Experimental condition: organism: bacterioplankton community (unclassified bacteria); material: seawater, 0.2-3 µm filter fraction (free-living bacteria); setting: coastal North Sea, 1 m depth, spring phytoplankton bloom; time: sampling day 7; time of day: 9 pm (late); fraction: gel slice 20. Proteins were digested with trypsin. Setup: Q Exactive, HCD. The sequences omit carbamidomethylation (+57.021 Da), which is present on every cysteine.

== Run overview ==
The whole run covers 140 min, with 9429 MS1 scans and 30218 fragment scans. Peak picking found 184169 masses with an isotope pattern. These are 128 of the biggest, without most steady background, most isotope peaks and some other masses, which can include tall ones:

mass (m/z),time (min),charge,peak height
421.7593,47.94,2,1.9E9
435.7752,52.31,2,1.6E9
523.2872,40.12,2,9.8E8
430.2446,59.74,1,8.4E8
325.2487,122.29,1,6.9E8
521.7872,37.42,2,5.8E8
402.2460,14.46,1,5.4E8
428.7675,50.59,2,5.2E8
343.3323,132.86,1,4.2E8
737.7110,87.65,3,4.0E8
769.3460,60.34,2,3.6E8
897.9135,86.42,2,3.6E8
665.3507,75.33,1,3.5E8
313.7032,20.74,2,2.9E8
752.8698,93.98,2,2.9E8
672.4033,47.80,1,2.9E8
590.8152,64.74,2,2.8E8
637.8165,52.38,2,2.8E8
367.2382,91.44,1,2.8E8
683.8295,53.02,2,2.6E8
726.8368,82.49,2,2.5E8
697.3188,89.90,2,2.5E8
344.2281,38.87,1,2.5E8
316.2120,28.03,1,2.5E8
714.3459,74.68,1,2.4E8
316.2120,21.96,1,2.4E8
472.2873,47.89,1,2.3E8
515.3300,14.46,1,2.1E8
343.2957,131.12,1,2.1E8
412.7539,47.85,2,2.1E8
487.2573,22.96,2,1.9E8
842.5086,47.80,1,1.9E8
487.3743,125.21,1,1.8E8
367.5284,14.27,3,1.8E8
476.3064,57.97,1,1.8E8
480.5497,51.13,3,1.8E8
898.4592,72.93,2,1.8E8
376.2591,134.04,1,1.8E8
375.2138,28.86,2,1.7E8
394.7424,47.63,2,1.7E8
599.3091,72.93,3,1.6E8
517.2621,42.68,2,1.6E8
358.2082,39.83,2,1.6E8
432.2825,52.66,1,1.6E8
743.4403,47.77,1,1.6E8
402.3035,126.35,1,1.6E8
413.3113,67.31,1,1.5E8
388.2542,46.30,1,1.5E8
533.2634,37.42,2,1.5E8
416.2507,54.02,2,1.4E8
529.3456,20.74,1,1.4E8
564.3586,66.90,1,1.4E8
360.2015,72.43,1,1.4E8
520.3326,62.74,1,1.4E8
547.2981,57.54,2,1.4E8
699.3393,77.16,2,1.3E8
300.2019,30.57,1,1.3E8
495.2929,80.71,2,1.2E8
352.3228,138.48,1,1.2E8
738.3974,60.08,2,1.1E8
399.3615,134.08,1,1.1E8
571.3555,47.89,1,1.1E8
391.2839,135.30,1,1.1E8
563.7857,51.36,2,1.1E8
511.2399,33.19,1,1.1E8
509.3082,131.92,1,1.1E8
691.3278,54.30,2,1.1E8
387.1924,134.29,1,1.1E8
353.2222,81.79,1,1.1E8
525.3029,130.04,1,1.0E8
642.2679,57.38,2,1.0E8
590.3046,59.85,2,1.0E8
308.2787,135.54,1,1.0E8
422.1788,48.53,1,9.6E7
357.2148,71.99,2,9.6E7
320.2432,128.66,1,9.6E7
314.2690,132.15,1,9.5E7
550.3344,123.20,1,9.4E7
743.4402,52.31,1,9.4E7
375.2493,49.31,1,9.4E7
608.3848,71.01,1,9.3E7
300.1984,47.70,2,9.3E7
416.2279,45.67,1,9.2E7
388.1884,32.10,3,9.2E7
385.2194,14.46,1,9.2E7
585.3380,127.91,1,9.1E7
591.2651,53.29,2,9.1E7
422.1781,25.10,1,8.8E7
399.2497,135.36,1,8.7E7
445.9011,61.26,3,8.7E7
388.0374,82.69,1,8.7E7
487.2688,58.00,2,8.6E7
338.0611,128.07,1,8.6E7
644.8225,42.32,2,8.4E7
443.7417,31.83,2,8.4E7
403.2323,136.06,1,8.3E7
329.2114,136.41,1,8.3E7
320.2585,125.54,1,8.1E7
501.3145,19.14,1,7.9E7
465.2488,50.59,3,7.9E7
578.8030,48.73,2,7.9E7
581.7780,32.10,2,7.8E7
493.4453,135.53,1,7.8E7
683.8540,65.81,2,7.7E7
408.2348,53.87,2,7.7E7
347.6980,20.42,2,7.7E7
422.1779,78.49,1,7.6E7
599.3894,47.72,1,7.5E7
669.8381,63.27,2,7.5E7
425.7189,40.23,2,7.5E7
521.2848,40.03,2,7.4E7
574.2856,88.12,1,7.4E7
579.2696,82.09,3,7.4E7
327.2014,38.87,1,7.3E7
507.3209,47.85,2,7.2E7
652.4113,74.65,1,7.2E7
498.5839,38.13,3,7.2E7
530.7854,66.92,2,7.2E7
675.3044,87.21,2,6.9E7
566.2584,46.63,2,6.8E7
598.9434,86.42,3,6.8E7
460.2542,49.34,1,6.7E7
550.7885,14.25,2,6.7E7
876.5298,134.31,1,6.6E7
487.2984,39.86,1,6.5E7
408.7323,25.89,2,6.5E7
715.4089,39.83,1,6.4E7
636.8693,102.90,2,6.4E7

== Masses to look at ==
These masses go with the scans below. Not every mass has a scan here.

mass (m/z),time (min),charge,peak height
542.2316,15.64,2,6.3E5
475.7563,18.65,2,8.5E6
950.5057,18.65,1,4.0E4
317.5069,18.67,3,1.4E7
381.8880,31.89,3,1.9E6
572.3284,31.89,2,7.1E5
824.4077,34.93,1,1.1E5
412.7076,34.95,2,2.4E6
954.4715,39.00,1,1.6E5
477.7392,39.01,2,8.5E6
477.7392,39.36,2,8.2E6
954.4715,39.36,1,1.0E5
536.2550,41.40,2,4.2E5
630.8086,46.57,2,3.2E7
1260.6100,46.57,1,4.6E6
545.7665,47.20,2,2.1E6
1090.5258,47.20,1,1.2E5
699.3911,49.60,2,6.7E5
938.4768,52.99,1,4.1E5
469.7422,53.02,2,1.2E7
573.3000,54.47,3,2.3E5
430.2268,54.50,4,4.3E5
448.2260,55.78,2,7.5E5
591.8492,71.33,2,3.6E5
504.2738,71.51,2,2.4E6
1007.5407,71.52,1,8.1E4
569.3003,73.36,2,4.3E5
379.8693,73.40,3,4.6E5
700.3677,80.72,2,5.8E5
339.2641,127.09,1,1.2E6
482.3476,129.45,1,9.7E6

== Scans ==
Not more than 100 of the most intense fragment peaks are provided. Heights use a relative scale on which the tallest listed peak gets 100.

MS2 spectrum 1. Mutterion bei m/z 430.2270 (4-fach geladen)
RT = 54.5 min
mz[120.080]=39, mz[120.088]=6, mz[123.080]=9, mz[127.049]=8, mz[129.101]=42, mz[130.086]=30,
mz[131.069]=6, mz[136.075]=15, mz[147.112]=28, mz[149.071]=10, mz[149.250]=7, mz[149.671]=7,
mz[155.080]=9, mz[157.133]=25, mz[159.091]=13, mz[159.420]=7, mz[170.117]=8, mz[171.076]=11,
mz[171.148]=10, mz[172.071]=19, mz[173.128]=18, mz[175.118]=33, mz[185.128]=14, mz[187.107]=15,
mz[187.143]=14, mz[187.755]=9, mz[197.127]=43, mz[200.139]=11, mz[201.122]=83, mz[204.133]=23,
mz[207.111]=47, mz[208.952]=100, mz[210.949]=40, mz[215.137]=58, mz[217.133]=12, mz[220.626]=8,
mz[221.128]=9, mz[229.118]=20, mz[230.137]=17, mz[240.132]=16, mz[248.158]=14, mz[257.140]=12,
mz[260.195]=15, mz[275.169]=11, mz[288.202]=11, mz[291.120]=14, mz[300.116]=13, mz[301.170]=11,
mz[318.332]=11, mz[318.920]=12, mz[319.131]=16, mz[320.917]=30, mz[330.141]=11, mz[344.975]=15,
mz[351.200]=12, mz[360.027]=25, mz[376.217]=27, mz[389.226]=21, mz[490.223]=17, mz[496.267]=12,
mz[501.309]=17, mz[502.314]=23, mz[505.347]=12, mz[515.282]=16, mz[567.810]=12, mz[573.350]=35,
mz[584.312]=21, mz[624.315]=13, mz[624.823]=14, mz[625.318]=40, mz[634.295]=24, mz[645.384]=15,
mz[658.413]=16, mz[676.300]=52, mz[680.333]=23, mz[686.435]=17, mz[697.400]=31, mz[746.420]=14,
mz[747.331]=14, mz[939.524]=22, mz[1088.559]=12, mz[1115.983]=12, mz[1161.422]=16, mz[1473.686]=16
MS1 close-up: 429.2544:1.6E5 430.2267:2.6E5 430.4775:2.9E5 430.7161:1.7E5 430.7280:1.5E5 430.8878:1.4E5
Sequences that fit:
- VELENGHEIIAHTAGK (near certain, 99%)
Annotation:
147.112	y1
204.133	y2
275.169	y3
376.217	y4
257.140	y5(2+)
584.312	y6
697.400	y7
939.524	y9
229.118	b2
129.101	y1-18
130.086	y1-17
187.107	y2-17
680.333	y13-17(2+)
201.122	a2

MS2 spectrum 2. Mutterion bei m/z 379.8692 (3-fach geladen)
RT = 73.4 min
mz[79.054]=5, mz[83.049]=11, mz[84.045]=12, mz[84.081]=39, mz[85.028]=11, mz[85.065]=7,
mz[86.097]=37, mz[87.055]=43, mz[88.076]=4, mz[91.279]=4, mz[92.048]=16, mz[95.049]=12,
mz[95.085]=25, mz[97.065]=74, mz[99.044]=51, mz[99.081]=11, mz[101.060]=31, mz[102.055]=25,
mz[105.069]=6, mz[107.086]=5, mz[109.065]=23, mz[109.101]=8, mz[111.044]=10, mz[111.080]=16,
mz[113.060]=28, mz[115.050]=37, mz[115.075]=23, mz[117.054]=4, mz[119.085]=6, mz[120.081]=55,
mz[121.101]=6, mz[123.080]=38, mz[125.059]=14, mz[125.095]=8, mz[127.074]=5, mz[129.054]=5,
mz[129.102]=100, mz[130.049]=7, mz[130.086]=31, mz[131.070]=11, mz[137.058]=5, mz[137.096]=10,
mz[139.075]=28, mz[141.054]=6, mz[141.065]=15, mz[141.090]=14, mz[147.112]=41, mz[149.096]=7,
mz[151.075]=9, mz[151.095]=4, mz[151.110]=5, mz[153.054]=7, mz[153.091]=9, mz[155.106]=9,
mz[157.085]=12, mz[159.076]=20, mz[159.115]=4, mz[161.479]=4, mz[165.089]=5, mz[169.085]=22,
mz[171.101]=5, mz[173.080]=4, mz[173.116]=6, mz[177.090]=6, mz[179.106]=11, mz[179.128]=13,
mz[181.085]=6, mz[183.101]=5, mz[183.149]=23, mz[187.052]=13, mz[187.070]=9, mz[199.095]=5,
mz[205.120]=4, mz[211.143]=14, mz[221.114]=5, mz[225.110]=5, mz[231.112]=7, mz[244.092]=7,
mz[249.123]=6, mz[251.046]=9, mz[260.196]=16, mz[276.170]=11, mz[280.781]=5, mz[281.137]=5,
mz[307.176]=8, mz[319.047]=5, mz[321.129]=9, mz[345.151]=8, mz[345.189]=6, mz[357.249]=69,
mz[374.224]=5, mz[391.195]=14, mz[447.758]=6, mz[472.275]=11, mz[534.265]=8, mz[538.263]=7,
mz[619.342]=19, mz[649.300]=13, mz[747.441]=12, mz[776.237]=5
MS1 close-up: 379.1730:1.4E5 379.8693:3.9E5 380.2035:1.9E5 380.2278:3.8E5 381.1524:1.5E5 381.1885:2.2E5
Sequences that fit:
- GADFKFDPLK (near certain, 99%)
Annotation:
147.112	y1
260.196	y2
357.249	y3
179.128	y3(2+)
472.275	y4
619.342	y5
747.441	y6
374.224	y6(2+)
447.758	y7(2+)
244.092	b3
129.102	y1-18
130.086	y1-17
649.300	b6-17
391.195	DFK internal
538.263	DFKF internal
84.081	K-17 immonium
86.097	L/I immonium
120.081	F immonium

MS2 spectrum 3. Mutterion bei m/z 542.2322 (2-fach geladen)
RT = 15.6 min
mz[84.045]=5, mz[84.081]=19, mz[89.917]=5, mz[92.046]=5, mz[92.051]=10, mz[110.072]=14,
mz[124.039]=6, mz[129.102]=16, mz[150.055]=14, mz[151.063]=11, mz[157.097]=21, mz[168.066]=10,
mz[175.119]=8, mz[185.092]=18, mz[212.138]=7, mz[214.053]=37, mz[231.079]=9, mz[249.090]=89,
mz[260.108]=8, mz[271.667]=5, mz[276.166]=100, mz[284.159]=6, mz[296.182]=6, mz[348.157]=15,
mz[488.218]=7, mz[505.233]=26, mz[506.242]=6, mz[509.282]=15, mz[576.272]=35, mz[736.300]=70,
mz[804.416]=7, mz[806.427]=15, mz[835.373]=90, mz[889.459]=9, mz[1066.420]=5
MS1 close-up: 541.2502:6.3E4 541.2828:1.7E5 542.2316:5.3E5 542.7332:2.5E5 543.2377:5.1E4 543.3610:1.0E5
Sequences that fit:
- TM[Oxidation]VCAGGDTR (near certain, 99%)
Annotation:
175.119	y1
276.166	y2
505.233	y5
576.272	y6
736.300	y7
835.373	y8
249.090	b2
348.157	b3
185.092	b2-64
231.079	b2-18
284.159	b3-64
260.108	VC internal

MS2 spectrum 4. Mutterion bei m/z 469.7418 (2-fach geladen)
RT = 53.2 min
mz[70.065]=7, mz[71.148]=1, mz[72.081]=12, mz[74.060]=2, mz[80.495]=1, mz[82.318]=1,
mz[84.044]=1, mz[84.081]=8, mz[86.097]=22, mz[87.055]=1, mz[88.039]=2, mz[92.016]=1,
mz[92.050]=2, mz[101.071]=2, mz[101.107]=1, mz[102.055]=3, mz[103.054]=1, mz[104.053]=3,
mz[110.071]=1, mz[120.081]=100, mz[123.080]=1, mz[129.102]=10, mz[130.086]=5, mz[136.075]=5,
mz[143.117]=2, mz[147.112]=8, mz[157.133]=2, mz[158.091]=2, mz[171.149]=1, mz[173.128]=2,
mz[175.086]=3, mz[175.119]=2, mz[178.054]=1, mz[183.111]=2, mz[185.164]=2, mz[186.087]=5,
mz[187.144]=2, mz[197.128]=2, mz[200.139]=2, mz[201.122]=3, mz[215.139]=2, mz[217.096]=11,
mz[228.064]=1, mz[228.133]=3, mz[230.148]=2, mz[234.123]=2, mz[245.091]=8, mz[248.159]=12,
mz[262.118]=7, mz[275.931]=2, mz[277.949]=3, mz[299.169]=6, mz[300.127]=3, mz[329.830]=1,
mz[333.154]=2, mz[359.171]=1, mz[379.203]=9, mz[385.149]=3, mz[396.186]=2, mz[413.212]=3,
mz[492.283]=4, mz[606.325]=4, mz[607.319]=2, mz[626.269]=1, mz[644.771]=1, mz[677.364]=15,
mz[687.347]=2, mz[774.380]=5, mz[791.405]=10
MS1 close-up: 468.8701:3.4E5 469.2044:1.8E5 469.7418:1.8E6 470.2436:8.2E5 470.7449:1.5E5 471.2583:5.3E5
Sequences that fit:
- FNANLMTK (near certain, 99%)
Annotation:
147.112	y1
248.159	y2
379.203	y3
492.283	y4
606.325	y5
677.364	y6
791.405	y7
262.118	b2
333.154	b3
129.102	y1-18
130.086	y1-17
230.148	y2-18
774.380	y7-17
245.091	b2-17
234.123	a2
158.091	NA-28 internal
186.087	NA internal
200.139	NL-28 internal
228.133	NL internal
299.169	ANL internal
300.127	NAN internal
359.171	NLM internal
413.212	NANL internal
74.060	T immonium
84.081	K-17 immonium
86.097	L/I immonium
87.055	N immonium
101.107	K immonium
104.053	M immonium
120.081	F immonium

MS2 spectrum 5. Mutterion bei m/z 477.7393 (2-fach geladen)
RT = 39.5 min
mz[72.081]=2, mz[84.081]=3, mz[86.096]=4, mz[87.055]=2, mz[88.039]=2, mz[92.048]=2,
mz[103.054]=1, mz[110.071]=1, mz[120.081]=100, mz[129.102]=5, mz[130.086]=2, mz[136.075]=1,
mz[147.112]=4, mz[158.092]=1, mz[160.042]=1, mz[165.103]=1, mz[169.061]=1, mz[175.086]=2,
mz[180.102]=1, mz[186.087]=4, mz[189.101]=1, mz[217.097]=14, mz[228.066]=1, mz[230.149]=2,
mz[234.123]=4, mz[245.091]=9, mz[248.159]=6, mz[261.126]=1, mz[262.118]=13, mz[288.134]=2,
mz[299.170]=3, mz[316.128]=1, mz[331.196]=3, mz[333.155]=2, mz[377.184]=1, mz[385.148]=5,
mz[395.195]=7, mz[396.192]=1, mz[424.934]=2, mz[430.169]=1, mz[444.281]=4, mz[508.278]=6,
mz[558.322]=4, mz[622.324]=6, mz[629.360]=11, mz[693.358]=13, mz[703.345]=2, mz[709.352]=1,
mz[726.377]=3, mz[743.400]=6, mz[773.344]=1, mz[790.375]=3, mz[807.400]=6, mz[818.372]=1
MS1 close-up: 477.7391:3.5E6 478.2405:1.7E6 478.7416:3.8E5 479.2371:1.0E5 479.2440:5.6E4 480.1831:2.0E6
Against scan 4, this peptide measures about 16.00 Da heavier. Shared peaks include scan 4's b2, b3, y1 and y2. Moved by the same mass: that scan's y3 to 395.195, y4 to 508.278, y5 to 622.324, y6 to 693.358, y7 to 807.400.
Sequences that fit:
- FNANLM[Oxidation]TK (near certain, 99%)
Annotation:
147.112	y1
248.159	y2
395.195	y3
508.278	y4
622.324	y5
693.358	y6
807.400	y7
262.118	b2
333.155	b3
129.102	y1-18
130.086	y1-17
230.149	y2-18
331.196	y3-64
377.184	y3-18
444.281	y4-64
558.322	y5-64
629.360	y6-64
743.400	y7-64
790.375	y7-17
245.091	b2-17
316.128	b3-17
430.169	b4-17
234.123	a2
158.092	NA-28 internal
186.087	NA internal
261.126	LM[Oxidation] internal
299.170	ANL internal
84.081	K-17 immonium
86.096	L/I immonium
87.055	N immonium
120.081	F immonium

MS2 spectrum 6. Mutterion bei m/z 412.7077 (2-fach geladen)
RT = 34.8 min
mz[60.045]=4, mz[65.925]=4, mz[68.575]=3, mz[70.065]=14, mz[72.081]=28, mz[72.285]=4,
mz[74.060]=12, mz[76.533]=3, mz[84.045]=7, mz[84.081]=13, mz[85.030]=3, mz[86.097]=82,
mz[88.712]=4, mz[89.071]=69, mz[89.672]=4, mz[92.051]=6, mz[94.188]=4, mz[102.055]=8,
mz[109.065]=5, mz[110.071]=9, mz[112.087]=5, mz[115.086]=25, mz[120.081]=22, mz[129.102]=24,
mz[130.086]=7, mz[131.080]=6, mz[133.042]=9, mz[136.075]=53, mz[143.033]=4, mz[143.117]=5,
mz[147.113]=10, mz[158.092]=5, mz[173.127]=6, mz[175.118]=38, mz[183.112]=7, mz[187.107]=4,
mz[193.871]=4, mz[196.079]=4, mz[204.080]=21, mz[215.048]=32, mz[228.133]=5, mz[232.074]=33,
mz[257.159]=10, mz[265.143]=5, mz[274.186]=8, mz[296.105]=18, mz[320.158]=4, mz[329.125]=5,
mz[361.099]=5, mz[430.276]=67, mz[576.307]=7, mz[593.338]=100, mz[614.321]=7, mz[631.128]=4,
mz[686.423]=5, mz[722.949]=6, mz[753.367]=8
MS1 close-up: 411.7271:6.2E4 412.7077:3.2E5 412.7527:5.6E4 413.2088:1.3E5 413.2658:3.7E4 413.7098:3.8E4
Sequences that fit:
- ACYGVVR (very likely, 95%)
Annotation:
175.118	y1
274.186	y2
430.276	y4
593.338	y5
753.367	y6
232.074	b2
158.092	y1-17
257.159	y2-17
576.307	y5-17
204.080	a2
320.158	YGV internal
72.081	V immonium
112.087	R-17 immonium
133.042	C(cam) immonium
136.075	Y immonium

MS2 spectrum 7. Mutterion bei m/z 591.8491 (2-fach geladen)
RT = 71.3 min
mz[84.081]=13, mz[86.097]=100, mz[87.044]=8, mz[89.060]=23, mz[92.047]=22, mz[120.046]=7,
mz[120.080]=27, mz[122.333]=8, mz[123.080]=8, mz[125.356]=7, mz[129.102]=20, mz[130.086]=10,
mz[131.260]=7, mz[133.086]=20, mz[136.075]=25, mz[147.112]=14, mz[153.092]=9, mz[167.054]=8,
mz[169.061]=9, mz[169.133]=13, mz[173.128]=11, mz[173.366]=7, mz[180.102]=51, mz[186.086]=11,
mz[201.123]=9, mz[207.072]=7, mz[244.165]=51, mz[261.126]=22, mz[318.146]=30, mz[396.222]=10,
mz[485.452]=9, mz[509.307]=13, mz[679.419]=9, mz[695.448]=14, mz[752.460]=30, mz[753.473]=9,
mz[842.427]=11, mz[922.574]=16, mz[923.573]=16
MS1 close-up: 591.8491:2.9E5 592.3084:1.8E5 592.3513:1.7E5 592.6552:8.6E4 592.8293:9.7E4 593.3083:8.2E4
Sequences that fit:
- IM[Oxidation]GIGPVAAIPK (very likely, 90%)
Annotation:
147.112	y1
244.165	y2
695.448	y7
752.460	y8
922.574	y10
261.126	b2
318.146	b3
129.102	y1-18
130.086	y1-17
84.081	K-17 immonium
86.097	L/I immonium
923.573	y10+i

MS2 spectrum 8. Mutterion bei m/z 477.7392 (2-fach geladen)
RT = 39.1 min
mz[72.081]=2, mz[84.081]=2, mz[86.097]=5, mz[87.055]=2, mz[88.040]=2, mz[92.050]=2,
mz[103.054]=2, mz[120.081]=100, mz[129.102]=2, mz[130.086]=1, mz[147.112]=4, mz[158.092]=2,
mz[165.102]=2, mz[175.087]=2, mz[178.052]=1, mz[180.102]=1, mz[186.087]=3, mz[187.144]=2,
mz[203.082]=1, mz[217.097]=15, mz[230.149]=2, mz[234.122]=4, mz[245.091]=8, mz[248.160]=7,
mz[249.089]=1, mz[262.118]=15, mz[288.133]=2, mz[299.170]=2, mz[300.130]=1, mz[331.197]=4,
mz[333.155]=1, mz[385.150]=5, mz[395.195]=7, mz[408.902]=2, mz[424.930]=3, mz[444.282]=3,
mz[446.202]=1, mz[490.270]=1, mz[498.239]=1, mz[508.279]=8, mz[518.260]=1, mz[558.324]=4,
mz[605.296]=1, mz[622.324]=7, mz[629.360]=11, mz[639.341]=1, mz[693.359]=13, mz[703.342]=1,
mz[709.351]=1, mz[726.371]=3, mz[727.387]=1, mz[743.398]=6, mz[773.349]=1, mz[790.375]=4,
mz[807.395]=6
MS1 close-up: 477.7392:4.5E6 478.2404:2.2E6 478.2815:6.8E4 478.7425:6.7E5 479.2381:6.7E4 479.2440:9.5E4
Same precursor as scan 5 and at about the same time. Shared peaks include scan 5's b3, y1, y2, y3, y4, y5, y6 and y7.
Sequences that fit:
- FNANLM[Oxidation]TK (near certain, 99%)
Annotation:
147.112	y1
248.160	y2
395.195	y3
508.279	y4
622.324	y5
693.359	y6
807.395	y7
262.118	b2
333.155	b3
129.102	y1-18
130.086	y1-17
230.149	y2-18
331.197	y3-64
444.282	y4-64
490.270	y4-18
558.324	y5-64
605.296	y5-17
629.360	y6-64
743.398	y7-64
790.375	y7-17
245.091	b2-17
234.122	a2
158.092	NA-28 internal
186.087	NA internal
249.089	M[Oxidation]T internal
299.170	ANL internal
300.130	NAN internal
446.202	ANLM[Oxidation] internal
84.081	K-17 immonium
86.097	L/I immonium
87.055	N immonium
120.081	F immonium

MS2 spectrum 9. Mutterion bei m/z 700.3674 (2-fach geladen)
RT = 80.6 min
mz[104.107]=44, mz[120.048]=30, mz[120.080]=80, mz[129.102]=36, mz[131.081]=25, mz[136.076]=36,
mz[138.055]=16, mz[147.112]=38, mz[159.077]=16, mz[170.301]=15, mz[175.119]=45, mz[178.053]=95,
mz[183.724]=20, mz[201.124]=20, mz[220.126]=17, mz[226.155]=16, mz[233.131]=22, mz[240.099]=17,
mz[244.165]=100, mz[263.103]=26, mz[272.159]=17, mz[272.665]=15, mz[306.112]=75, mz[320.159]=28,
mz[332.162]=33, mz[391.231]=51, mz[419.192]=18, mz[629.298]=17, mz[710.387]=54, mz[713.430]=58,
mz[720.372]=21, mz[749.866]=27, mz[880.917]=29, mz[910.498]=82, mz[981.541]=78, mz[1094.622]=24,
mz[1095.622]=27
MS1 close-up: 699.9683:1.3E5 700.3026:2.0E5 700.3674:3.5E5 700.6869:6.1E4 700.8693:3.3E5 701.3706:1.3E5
Sequences that fit:
- SAM[Oxidation]LATVGYVFPK (near certain, 99%)
Annotation:
147.112	y1
244.165	y2
391.231	y3
710.387	y6
910.498	y8
981.541	y9
1094.622	y10
159.077	b2
306.112	b3
419.192	b4
129.102	y1-18
226.155	y2-18
131.081	a2
201.124	TV internal
272.159	ATV internal
320.159	VGY internal
332.162	AM[Oxidation]L internal
120.080	F immonium
136.076	Y immonium
1095.622	y10+i

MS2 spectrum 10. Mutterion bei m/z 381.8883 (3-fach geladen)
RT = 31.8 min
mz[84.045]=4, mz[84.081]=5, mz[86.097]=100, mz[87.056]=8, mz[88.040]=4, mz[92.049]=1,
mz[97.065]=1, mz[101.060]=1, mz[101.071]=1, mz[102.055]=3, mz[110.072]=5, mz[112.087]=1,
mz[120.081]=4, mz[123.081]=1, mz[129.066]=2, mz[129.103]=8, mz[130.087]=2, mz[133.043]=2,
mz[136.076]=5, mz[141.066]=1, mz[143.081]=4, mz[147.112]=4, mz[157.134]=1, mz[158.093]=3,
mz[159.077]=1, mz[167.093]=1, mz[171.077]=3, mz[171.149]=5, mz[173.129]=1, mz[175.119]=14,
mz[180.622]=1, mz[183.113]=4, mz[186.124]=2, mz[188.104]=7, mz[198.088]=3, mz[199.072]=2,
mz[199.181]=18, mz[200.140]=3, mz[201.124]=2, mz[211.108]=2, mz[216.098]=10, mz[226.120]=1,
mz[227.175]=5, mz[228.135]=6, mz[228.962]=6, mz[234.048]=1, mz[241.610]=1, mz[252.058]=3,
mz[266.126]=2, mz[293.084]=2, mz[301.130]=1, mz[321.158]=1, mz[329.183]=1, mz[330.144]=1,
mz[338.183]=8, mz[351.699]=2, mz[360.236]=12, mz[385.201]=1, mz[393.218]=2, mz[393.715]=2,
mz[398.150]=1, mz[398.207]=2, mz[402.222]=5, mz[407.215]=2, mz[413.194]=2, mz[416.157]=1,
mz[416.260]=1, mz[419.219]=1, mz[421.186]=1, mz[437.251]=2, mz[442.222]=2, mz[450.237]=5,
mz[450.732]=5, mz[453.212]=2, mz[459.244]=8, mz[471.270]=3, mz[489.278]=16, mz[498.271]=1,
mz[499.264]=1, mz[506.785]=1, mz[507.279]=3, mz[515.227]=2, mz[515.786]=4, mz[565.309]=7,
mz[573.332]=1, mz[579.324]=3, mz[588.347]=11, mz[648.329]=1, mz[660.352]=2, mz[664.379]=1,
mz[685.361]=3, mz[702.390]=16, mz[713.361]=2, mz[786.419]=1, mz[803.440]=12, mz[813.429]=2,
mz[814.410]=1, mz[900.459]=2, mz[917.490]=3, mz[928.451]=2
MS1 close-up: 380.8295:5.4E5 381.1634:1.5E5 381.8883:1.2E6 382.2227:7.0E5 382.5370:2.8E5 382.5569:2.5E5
Sequences that fit:
- ILNTNVEGKR (near certain, 99%)
Annotation:
175.119	y1
360.236	y3
180.622	y3(2+)
489.278	y4
588.347	y5
702.390	y6
351.699	y6(2+)
803.440	y7
402.222	y7(2+)
459.244	y8(2+)
515.786	y9(2+)
227.175	b2
158.093	y1-17
471.270	y4-18
685.361	y6-17
786.419	y7-17
393.218	y7-18(2+)
900.459	y8-17
450.237	y8-18(2+)
450.732	y8-17(2+)
506.785	y9-18(2+)
199.181	a2
186.124	GK internal
188.104	NT-28 internal
198.088	NT-18 internal
200.140	LN-28 internal
216.098	NT internal
228.135	LN internal
329.183	LNT internal
330.144	NTN internal
84.045	E-18 immonium
84.081	K-17 immonium
86.097	L/I immonium
87.056	N immonium
102.055	E immonium
112.087	R-17 immonium

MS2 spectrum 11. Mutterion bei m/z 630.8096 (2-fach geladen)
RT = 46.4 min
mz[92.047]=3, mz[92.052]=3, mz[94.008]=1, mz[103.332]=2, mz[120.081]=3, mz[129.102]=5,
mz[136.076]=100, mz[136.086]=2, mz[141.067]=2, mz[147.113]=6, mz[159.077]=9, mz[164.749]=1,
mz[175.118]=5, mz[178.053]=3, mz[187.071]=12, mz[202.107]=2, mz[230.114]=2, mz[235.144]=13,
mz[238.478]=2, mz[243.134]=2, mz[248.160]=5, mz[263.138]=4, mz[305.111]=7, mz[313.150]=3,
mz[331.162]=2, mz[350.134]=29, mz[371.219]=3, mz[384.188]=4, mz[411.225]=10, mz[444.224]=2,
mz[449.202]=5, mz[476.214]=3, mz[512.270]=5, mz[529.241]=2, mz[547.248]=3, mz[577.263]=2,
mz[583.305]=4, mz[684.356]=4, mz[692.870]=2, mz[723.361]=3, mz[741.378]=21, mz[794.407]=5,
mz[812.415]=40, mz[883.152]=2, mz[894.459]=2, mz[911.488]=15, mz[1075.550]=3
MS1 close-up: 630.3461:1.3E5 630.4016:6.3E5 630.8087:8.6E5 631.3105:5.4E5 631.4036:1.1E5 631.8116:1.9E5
Sequences that fit:
- DAYVAGTATYTK (near certain, 99%)
Annotation:
147.113	y1
248.160	y2
411.225	y3
512.270	y4
583.305	y5
684.356	y6
741.378	y7
812.415	y8
911.488	y9
187.071	b2
350.134	b3
449.202	b4
577.263	b6
129.102	y1-18
723.361	y7-18
794.407	y8-18
894.459	y9-17
159.077	a2
230.114	AGT internal
235.144	YV-28 internal
263.138	YV internal
331.162	GTAT internal
136.076	Y immonium

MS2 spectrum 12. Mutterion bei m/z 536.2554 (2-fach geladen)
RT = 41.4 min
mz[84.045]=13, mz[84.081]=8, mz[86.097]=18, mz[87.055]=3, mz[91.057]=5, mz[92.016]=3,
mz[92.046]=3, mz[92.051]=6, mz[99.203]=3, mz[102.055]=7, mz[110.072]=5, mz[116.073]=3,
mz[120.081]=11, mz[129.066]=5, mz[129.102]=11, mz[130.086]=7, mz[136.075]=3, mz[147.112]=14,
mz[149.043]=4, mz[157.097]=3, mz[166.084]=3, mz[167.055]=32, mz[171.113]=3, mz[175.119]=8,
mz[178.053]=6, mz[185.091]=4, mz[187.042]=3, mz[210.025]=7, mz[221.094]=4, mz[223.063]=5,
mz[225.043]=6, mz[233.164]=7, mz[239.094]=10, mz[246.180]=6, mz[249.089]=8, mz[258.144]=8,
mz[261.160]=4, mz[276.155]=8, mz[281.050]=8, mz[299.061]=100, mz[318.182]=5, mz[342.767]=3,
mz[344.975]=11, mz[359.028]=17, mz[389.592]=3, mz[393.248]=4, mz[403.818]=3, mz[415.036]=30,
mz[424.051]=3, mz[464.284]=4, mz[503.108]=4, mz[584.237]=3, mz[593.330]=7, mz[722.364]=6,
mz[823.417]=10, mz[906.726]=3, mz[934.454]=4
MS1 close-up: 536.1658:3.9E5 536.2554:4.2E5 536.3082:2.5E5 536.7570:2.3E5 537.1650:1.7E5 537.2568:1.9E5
Sequences that fit:
- M[Oxidation]TTEEAFVK (near certain, 99%)
Annotation:
147.112	y1
246.180	y2
393.248	y3
464.284	y4
593.330	y5
722.364	y6
823.417	y7
249.089	b2
129.102	y1-18
130.086	y1-17
185.091	b2-64
221.094	a2
84.045	E-18 immonium
84.081	K-17 immonium
102.055	E immonium
120.081	F immonium

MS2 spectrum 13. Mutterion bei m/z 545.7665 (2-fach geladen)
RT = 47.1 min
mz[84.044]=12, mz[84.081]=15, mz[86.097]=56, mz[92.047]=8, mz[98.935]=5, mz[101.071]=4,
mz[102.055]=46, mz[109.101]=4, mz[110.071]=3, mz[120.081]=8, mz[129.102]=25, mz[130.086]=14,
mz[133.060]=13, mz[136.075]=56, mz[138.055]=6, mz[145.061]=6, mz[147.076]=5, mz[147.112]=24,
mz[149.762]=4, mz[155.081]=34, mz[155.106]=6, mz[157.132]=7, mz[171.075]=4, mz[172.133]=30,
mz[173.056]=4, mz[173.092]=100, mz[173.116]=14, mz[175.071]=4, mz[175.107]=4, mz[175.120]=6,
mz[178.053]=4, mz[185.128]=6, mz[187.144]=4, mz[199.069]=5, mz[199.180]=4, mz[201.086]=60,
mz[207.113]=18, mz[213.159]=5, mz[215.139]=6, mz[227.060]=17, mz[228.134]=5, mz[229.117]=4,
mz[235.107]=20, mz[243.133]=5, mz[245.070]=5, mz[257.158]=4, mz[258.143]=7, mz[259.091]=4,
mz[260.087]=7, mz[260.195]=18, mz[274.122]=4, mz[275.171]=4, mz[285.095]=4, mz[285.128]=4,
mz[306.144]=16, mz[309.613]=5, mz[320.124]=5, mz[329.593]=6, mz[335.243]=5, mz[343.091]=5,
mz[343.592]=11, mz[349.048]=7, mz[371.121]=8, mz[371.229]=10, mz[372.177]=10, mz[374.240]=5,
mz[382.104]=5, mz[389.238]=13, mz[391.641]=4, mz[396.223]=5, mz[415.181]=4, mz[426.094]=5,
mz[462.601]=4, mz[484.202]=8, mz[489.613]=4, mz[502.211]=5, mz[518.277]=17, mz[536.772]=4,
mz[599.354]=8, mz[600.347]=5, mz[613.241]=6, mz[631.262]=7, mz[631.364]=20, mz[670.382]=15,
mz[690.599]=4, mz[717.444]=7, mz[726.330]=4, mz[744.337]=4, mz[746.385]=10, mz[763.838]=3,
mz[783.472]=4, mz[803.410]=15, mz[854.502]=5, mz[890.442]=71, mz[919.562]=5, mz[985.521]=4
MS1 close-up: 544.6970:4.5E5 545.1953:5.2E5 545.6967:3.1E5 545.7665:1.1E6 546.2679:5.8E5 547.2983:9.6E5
Sequences that fit:
- AESGDLEELK (near certain, 99%)
Annotation:
147.112	y1
260.195	y2
389.238	y3
518.277	y4
631.364	y5
746.385	y6
803.410	y7
890.442	y8
201.086	b2
129.102	y1-18
130.086	y1-17
371.229	y3-18
173.092	a2
260.087	SGD internal
372.177	LEE internal
415.181	GDLE internal
84.044	E-18 immonium
84.081	K-17 immonium
86.097	L/I immonium
102.055	E immonium

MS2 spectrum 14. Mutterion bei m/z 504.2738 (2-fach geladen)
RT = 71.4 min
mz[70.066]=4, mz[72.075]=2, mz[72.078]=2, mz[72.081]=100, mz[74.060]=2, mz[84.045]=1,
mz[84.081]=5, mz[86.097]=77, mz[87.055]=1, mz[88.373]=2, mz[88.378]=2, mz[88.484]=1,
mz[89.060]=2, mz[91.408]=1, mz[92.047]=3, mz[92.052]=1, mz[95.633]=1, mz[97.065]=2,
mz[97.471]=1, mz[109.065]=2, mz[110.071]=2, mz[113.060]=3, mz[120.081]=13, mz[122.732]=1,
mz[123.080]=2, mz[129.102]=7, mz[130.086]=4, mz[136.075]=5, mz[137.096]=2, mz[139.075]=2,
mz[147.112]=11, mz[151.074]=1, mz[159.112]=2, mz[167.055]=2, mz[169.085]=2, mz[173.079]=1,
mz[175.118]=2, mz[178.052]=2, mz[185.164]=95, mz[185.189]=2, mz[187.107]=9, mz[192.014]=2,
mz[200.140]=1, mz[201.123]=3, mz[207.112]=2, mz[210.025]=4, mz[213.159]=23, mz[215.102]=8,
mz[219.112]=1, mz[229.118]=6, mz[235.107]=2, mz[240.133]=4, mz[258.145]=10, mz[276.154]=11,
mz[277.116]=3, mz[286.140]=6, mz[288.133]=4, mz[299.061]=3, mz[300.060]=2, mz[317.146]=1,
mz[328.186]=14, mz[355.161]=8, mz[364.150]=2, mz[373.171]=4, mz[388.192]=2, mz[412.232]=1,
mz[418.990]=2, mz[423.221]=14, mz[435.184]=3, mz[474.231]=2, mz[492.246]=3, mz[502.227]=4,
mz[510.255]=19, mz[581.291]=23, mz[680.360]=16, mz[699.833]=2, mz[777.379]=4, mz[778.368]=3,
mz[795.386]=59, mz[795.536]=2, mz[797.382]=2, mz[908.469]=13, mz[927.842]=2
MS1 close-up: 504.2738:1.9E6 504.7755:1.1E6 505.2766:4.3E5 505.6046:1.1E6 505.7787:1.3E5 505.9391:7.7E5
Sequences that fit:
- VLDVASFEK (near certain, 99%)
Annotation:
147.112	y1
276.154	y2
423.221	y3
510.255	y4
581.291	y5
680.360	y6
795.386	y7
908.469	y8
213.159	b2
328.186	b3
129.102	y1-18
130.086	y1-17
258.145	y2-18
492.246	y4-18
777.379	y7-18
185.164	a2
187.107	DV-28 internal
201.123	LD-28 internal
207.112	SF-28 internal
215.102	DV internal
229.118	LD internal
235.107	SF internal
277.116	FE internal
286.140	DVA internal
364.150	SFE internal
373.171	DVAS internal
435.184	ASFE internal
72.081	V immonium
84.045	E-18 immonium
84.081	K-17 immonium
86.097	L/I immonium
120.081	F immonium

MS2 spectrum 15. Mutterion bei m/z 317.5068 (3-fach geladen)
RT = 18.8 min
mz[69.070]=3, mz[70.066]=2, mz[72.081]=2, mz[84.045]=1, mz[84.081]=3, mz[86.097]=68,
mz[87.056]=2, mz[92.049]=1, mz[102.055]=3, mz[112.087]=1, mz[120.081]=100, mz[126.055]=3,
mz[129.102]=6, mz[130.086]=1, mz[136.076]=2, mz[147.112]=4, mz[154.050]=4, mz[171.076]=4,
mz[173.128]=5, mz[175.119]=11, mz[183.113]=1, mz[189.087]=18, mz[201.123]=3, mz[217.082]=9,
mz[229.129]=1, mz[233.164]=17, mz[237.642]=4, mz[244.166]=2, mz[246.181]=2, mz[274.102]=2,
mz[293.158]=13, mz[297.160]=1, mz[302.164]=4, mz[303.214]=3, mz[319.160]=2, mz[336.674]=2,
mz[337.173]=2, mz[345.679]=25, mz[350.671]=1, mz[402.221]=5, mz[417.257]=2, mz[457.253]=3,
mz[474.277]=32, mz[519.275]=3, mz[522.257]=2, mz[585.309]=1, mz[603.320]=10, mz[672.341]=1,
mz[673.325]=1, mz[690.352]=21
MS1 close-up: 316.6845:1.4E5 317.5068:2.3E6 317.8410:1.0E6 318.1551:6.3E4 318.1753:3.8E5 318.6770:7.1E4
Sequences that fit:
- FISEGNKR (near certain, 99%)
Annotation:
175.119	y1
303.214	y2
417.257	y3
474.277	y4
237.642	y4(2+)
603.320	y5
302.164	y5(2+)
690.352	y6
345.679	y6(2+)
402.221	y7(2+)
457.253	y4-17
229.129	y4-17(2+)
585.309	y5-18
293.158	y5-18(2+)
672.341	y6-18
673.325	y6-17
336.674	y6-18(2+)
233.164	a2
173.128	IS-28 internal
183.113	IS-18 internal
189.087	SE-28 internal
201.123	IS internal
217.082	SE internal
274.102	SEG internal
84.045	E-18 immonium
84.081	K-17 immonium
86.097	L/I immonium
87.056	N immonium
102.055	E immonium
112.087	R-17 immonium
120.081	F immonium

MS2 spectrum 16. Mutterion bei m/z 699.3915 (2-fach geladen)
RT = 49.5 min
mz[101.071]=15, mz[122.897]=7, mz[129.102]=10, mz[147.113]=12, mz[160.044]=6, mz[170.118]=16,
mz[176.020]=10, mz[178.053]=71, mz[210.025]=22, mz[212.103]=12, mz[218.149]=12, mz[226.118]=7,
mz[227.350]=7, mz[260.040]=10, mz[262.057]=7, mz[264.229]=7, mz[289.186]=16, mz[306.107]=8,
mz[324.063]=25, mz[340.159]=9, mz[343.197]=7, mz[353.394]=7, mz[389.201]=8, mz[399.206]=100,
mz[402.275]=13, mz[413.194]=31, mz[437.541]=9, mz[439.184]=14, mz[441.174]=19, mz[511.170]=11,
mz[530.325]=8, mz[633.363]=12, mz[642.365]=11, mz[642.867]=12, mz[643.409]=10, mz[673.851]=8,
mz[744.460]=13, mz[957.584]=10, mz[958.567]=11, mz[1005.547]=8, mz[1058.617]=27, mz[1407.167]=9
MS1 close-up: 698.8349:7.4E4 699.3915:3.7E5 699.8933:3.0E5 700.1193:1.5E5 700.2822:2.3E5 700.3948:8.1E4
Sequences that fit:
- NPQTGKEIQIAAK (near certain, 99%)
Annotation:
147.113	y1
218.149	y2
289.186	y3
402.275	y4
530.325	y5
643.409	y6
957.584	y9
1058.617	y10
642.365	y12(2+)
212.103	b2
340.159	b3
129.102	y1-18
633.363	y12-18(2+)
101.071	Q immonium
642.867	y12(2+)+i

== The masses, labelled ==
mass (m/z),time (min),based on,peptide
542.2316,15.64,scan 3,TM[Oxidation]VCAGGDTR
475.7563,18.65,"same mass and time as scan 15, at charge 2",FISEGNKR
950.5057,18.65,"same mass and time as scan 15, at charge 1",FISEGNKR
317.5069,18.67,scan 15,FISEGNKR
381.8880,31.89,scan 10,ILNTNVEGKR
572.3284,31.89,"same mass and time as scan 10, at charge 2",ILNTNVEGKR
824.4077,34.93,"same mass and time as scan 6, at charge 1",ACYGVVR
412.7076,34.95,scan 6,ACYGVVR
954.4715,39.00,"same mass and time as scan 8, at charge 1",FNANLM[Oxidation]TK
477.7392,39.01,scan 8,FNANLM[Oxidation]TK
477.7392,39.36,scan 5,FNANLM[Oxidation]TK
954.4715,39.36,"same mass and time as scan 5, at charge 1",FNANLM[Oxidation]TK
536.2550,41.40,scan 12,M[Oxidation]TTEEAFVK
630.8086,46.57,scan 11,DAYVAGTATYTK
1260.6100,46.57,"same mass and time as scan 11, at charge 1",DAYVAGTATYTK
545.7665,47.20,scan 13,AESGDLEELK
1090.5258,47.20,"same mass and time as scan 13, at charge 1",AESGDLEELK
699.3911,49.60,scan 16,NPQTGKEIQIAAK
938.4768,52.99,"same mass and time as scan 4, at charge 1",FNANLMTK
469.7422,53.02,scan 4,FNANLMTK
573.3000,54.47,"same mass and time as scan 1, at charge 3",VELENGHEIIAHTAGK
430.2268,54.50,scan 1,VELENGHEIIAHTAGK
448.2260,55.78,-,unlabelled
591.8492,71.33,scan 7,IM[Oxidation]GIGPVAAIPK
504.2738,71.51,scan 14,VLDVASFEK
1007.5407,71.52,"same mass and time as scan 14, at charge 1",VLDVASFEK
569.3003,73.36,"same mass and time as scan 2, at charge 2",GADFKFDPLK
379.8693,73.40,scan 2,GADFKFDPLK
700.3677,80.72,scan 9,SAM[Oxidation]LATVGYVFPK
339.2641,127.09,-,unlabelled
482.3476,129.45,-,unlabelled